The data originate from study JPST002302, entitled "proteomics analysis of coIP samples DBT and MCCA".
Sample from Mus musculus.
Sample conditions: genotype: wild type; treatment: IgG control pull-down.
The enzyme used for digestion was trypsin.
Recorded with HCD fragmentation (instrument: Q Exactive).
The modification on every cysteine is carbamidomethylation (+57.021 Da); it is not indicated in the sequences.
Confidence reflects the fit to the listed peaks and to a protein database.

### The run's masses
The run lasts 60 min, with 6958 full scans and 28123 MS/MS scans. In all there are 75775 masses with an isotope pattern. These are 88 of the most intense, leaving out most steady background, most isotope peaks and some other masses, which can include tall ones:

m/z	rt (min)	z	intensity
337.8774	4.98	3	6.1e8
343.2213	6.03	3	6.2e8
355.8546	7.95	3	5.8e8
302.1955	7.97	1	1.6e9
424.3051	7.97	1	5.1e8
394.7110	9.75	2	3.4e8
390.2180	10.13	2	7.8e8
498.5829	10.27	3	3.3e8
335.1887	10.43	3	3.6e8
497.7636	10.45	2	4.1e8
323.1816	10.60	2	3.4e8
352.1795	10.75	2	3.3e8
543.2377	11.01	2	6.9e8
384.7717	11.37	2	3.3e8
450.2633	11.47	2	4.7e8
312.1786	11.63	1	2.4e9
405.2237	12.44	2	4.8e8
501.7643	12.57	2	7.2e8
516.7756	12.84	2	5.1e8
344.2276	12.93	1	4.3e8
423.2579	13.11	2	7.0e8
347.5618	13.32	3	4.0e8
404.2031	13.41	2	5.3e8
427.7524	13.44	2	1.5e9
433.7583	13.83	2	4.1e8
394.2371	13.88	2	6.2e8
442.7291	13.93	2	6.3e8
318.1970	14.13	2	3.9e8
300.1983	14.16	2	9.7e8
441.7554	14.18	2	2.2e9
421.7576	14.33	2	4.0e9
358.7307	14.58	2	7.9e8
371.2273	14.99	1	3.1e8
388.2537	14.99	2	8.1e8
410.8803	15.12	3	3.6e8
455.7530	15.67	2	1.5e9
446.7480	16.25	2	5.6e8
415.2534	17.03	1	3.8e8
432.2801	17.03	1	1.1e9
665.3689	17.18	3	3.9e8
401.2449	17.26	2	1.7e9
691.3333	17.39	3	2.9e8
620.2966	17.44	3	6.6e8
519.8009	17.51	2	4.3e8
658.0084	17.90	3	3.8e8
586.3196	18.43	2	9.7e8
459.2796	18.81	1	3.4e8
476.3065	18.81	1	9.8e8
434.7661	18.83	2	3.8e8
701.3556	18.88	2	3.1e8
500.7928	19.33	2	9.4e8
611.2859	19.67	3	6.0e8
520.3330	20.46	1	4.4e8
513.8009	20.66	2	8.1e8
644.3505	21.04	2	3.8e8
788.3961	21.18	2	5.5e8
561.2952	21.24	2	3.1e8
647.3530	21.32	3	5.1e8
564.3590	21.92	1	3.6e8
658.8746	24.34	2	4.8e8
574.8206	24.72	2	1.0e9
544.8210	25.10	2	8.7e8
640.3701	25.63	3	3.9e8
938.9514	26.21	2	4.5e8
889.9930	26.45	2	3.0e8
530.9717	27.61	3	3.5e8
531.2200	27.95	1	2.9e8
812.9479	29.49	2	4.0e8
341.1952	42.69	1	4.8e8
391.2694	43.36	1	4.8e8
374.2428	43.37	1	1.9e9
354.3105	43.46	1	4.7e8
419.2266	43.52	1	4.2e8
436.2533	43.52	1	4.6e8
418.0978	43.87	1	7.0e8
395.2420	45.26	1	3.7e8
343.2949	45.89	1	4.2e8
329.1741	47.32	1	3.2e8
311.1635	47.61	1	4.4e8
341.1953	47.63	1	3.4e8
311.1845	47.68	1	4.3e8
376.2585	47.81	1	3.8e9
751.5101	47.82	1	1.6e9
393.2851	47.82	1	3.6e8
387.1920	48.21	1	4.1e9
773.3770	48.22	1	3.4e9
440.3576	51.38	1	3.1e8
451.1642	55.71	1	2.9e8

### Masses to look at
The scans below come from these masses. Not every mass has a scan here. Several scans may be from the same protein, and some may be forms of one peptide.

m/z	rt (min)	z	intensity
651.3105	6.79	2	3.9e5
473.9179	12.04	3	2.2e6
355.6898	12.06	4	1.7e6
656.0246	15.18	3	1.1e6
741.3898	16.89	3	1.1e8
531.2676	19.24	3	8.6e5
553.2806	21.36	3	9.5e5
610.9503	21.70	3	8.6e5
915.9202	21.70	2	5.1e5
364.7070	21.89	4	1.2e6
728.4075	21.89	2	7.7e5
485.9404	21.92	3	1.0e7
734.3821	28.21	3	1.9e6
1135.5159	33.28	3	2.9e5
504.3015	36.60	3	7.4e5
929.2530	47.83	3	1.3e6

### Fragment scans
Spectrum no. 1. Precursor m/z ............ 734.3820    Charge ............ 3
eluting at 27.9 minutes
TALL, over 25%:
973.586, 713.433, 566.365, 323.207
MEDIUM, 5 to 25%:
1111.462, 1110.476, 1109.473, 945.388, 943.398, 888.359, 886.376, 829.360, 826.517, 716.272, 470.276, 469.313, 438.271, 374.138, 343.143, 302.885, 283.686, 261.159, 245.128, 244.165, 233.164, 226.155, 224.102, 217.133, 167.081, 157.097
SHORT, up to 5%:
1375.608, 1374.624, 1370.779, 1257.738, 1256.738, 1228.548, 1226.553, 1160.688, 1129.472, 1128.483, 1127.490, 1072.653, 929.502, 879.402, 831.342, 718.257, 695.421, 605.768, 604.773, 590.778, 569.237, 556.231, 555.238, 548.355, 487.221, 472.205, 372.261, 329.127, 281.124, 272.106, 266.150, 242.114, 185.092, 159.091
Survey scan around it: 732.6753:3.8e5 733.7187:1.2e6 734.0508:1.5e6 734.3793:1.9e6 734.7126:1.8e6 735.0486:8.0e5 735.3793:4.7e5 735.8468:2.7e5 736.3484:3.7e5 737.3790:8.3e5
Peak identities:
- internal-PS-CO, 157.097
- internal-PS-H2O, 167.081
- internal-PS, 185.092
- internal-FP-CO, 217.133
- internal-GPS-H2O, 224.102
- y2-H2O, 226.155
- internal-FL-CO, 233.164
- internal-GPS, 242.114
- y2, 244.165
- internal-FP, 245.128
- internal-FL, 261.159
- internal-PAP, 266.150
- y5 2+, 283.686
- internal-PPK, 323.207
- b3, 329.127
- y3, 372.261
- y4, 469.313
- internal-FPPK, 470.276
- y5, 566.365
- y6, 713.433
- y7, 826.517
- b7, 831.342
- b8, 888.359
- y8, 973.586
- y9, 1072.653
- y11, 1256.738
- y11 isotope, 1257.738
- y13, 1370.779
- b13, 1375.608
Interpretation: CPAPEFEGGPSVFLFPPKPK
Assignment confidence: fairly high
Other possibilities: n/a
Protein: Anti-lox-1 15C4 heavy chain (A0A097PUG1)

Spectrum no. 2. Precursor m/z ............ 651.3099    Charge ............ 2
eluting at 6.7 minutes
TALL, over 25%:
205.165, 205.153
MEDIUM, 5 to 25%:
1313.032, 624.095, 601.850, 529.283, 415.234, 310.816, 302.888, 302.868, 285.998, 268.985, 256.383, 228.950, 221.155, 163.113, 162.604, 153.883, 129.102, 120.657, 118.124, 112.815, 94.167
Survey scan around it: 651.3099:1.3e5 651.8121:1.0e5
Peak identities: no assignments
Interpretation: not identified

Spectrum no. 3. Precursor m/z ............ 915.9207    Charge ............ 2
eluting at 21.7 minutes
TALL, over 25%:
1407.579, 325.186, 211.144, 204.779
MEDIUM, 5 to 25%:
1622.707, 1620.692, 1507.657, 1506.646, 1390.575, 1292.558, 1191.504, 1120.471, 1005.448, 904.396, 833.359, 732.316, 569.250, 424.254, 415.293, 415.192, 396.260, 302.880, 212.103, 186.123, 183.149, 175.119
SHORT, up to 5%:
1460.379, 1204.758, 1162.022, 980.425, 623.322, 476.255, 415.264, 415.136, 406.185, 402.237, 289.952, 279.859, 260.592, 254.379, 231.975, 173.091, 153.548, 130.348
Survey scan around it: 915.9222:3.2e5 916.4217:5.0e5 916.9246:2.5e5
Peak identities:
- internal-TA, 173.091
- y1, 175.119
- a2, 183.149
- b2, 211.144
- b3, 325.186
- a4, 396.260
- y3, 406.185
- b4, 424.254
- y4, 569.250
- y5, 732.316
- y6, 833.359
- y7, 904.396
- y8, 1005.448
- y9, 1120.471
- y10, 1191.504
- y11, 1292.558
- y12, 1407.579
- y13, 1506.646
- y13 isotope, 1507.657
- y14, 1620.692
Interpretation: [Delta:H(2)C(2)]-IANVDTADTATYYCAR
Assignment confidence: fairly high
Other possibilities: n/a
Protein: Immunoglobulin heavy variable 8-8 (Ighv8-8, A0A0A6YXQ0)

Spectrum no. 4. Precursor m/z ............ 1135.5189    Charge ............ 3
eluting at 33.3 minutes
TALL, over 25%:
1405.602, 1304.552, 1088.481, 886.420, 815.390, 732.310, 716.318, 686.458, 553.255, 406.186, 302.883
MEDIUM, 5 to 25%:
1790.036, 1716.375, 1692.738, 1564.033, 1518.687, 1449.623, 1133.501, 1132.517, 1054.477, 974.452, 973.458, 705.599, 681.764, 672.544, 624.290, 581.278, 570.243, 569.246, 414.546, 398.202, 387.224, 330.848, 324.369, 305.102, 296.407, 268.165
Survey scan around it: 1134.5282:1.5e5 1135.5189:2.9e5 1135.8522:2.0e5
Peak identities:
- b3-H2O, 268.165
- b4, 387.224
- y3, 406.186
- y4, 553.255
- y5, 716.318
- y6, 815.390
- y7, 886.420
- y8, 973.458
- y18 2+, 1054.477
- y9, 1088.481
- y11, 1304.552
- y12, 1405.602
- y13, 1518.687
Interpretation: ATLTADKSSSTAYM[Oxidation]QLSNLTSEDSAVYFCAR
Assignment confidence: low
Other possibilities: ATLTADKSSSTAYM[Oxidation]QLNSLTSEDSAVYFCAR (very low)

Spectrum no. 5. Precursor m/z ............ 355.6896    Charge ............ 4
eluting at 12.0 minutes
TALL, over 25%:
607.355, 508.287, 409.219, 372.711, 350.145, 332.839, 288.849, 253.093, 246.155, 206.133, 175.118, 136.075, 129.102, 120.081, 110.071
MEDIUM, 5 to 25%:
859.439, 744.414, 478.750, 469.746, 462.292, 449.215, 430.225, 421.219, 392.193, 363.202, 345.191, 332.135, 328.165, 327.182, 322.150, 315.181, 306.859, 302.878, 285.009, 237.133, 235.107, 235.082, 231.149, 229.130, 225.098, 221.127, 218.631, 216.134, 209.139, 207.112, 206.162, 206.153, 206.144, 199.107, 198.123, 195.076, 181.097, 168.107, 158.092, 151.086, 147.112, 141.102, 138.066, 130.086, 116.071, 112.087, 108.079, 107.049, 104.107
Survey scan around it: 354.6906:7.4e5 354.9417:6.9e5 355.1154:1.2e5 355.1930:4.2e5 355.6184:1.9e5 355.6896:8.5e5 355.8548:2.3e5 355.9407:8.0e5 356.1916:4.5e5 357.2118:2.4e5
Peak identities:
- imm. H, 110.071
- imm. R-NH3, 112.087
- imm. F, 120.081
- imm. Y, 136.075
- y1-NH3, 158.092
- y1, 175.118
- b2-H2O, 198.123
- b2-NH3, 199.107
- internal-SF-CO, 207.112
- internal-HV-CO, 209.139
- b2, 216.134
- internal-DH-CO, 225.098
- y2-NH3, 229.130
- internal-SF, 235.107
- internal-HV, 237.133
- y2, 246.155
- internal-DH, 253.093
- b3-H2O, 345.191
- internal-PDH, 350.145
- b3, 363.202
- y6 2+, 372.711
- y3-NH3, 392.193
- y3, 409.219
- y7-H2O 2+, 421.219
- y7 2+, 430.225
- internal-PDHV, 449.215
- y8-H2O 2+, 469.746
- y8 2+, 478.750
- y4, 508.287
- y5, 607.355
- y6, 744.414
- y7, 859.439
Interpretation: KSFTPDHVVYAR
Assignment confidence: high
Other possibilities: n/a
Protein: Caveolae-associated protein 1 (Cavin1, O54724)

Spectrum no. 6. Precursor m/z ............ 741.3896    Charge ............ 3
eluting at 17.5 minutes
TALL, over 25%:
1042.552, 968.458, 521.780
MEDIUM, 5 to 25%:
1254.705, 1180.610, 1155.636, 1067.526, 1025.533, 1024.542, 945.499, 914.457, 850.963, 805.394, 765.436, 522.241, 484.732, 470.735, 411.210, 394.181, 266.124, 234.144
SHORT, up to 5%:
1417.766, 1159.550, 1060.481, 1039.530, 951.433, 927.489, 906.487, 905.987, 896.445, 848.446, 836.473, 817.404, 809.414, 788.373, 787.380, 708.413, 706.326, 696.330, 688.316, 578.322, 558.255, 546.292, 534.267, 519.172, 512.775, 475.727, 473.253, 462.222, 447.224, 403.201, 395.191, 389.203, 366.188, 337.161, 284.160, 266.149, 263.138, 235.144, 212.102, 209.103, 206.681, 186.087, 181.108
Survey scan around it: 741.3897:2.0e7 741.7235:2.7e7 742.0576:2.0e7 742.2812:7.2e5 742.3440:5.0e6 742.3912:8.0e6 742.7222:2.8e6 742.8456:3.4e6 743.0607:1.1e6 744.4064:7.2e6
Peak identities: no assignments
Interpretation: unknown

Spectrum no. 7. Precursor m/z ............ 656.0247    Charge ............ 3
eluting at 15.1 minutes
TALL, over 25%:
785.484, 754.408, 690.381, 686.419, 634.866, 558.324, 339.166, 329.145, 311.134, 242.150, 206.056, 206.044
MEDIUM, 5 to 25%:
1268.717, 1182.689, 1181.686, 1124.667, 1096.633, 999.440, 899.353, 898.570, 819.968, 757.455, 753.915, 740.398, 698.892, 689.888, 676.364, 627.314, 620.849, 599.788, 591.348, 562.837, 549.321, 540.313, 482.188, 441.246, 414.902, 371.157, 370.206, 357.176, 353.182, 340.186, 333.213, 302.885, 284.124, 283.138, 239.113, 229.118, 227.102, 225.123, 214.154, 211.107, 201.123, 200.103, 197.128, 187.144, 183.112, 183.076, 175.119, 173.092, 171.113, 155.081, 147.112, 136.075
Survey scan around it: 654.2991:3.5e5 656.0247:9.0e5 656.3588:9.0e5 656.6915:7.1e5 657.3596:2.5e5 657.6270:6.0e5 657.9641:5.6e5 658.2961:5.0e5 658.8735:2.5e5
Peak identities:
- y1, 147.112
- a2, 201.123
- b2-H2O, 211.107
- b2, 229.118
- internal-GPE, 284.124
- y3, 333.213
- b3-H2O, 339.166
- internal-PEL, 340.186
- b3, 357.176
- internal-QLQ, 370.206
- internal-SGPE, 371.157
- y6-H2O, 540.313
- y6, 558.324
- y13 2+, 620.849
- y14-NH3 2+, 676.364
- y7, 686.419
- y15-NH3 2+, 740.398
- y8, 757.455
- y11, 1096.633
Interpretation: EVQLQQSGPELAKPGASVK
Assignment confidence: medium
Other possibilities: n/a

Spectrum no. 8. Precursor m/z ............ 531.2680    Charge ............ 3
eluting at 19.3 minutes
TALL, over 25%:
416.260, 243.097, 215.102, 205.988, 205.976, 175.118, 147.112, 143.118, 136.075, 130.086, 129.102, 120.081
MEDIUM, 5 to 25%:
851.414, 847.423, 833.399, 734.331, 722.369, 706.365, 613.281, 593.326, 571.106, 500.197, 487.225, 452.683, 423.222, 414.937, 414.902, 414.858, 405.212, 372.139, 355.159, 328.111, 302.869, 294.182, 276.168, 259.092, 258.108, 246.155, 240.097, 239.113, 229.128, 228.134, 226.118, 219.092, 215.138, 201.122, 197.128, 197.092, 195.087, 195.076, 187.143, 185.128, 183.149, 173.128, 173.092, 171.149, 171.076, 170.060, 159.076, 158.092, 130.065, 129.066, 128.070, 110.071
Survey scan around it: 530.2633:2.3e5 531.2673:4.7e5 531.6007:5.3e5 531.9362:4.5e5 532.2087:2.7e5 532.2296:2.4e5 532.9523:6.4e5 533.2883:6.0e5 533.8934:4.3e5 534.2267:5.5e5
Peak identities:
- imm. F, 120.081
- y1-H2O, 129.102
- y1-NH3, 130.086
- y1, 147.112
- a2, 215.102
- b2, 243.097
- y2-H2O, 276.168
- y2, 294.182
- b3, 372.139
- y3-H2O, 405.212
- y3, 423.222
- b4, 500.197
- y5, 593.326
- b5, 613.281
- y6, 722.369
- y7-H2O, 833.399
- y7, 851.414
Interpretation: [Delta:H(2)C(2)]-SEEQLKEEGIEFK
Assignment confidence: fairly high
Other possibilities: n/a
Protein: Dihydrolipoyl dehydrogenase, mitochondrial (Dld, O08749)

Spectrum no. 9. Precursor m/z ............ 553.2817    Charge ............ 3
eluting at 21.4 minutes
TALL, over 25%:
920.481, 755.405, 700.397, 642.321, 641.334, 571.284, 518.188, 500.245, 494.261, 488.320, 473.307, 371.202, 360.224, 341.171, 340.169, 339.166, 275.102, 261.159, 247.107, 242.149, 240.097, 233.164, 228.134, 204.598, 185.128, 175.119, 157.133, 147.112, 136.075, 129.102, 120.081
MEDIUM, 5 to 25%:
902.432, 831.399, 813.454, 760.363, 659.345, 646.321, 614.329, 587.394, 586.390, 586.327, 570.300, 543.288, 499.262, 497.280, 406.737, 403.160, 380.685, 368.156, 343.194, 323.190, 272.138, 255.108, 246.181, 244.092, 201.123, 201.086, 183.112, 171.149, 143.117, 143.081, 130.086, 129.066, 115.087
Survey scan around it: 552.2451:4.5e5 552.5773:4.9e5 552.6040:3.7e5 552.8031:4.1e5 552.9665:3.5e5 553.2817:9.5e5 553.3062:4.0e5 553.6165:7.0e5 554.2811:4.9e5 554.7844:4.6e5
Peak identities: no assignments
Interpretation: unassigned

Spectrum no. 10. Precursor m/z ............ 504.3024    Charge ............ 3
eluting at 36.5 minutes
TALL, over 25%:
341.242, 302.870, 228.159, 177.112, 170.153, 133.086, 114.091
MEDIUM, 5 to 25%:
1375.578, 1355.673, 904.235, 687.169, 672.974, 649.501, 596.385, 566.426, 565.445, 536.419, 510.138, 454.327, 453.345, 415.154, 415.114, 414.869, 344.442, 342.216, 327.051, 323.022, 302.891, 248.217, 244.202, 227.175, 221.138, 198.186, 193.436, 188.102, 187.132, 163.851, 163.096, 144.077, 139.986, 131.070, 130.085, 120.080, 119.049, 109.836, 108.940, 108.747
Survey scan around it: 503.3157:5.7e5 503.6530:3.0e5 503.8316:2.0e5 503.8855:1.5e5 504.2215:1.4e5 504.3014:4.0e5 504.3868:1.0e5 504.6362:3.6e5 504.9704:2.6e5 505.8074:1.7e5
Peak identities:
- b2, 227.175
- b4, 453.345
Interpretation: LLLLGAPGGLGDVASR via the M+2 peak
Assignment confidence: very low
Other possibilities: n/a
Protein: von Willebrand factor A domain-containing protein 8 (Vwa8, Q8CC88), if the peptide is right

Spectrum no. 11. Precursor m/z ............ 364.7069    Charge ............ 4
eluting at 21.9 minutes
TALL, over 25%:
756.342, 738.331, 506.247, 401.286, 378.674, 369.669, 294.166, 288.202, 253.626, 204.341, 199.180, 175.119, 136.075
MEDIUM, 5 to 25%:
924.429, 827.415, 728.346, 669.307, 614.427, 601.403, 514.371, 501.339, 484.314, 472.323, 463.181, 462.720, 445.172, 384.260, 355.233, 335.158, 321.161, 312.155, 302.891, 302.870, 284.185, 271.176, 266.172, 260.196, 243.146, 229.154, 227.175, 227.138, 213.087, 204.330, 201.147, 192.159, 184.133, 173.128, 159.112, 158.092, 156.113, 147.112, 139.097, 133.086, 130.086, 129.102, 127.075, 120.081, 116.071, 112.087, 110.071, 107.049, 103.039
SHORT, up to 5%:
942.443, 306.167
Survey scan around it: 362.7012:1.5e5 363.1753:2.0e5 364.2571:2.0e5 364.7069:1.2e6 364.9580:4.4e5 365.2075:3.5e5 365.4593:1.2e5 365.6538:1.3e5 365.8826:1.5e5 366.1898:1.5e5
Peak identities:
- imm. H, 110.071
- imm. R-NH3, 112.087
- imm. Y, 136.075
- y1-NH3, 158.092
- y1, 175.119
- internal-LL-CO, 199.180
- y3 2+, 201.147
- internal-PD, 213.087
- internal-LL, 227.175
- b4 2+, 253.626
- a2, 266.172
- y2-NH3, 271.176
- y2, 288.202
- b2, 294.166
- b5 2+, 335.158
- b6-H2O 2+, 369.669
- b6 2+, 378.674
- y3-NH3, 384.260
- y3, 401.286
- b8-H2O 2+, 462.720
- internal-PDYS, 463.181
- b4, 506.247
- y4, 514.371
- y5, 601.403
- b5, 669.307
- a6, 728.346
- b6-H2O, 738.331
- b6, 756.342
- b8-H2O, 924.429
- b8, 942.443
Interpretation: RHPDYSVSLLLR
Assignment confidence: high
Other possibilities: n/a
Protein: Albumin (Alb, P07724)

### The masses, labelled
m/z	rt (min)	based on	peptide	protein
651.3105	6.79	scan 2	no label	-
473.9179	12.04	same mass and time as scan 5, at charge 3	KSFTPDHVVYAR	Cavin1
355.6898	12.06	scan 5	KSFTPDHVVYAR	Cavin1
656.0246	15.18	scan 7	EVQLQQSGPELAKPGASVK (uncertain)	-
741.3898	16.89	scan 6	no label	-
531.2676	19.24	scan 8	[Delta:H(2)C(2)]-SEEQLKEEGIEFK	Dld
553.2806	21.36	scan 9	no label	-
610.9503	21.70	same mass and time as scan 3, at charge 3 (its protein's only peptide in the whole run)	[Delta:H(2)C(2)]-IANVDTADTATYYCAR	Ighv8-8 (rests on one peptide)
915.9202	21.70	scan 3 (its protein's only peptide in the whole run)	[Delta:H(2)C(2)]-IANVDTADTATYYCAR	Ighv8-8 (rests on one peptide)
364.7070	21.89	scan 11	RHPDYSVSLLLR	Alb
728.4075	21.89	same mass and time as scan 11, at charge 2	RHPDYSVSLLLR	Alb
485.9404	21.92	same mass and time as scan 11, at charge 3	RHPDYSVSLLLR	Alb
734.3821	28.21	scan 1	CPAPEFEGGPSVFLFPPKPK	Anti-lox-1 15C4 heavy chain (A0A097PUG1)
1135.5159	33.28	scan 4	ATLTADKSSSTAYM[Oxidation]QLSNLTSEDSAVYFCAR (uncertain)	-
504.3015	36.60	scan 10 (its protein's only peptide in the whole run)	LLLLGAPGGLGDVASR via the M+2 peak (only a guess)	Vwa8, if the peptide is right (rests on one peptide)
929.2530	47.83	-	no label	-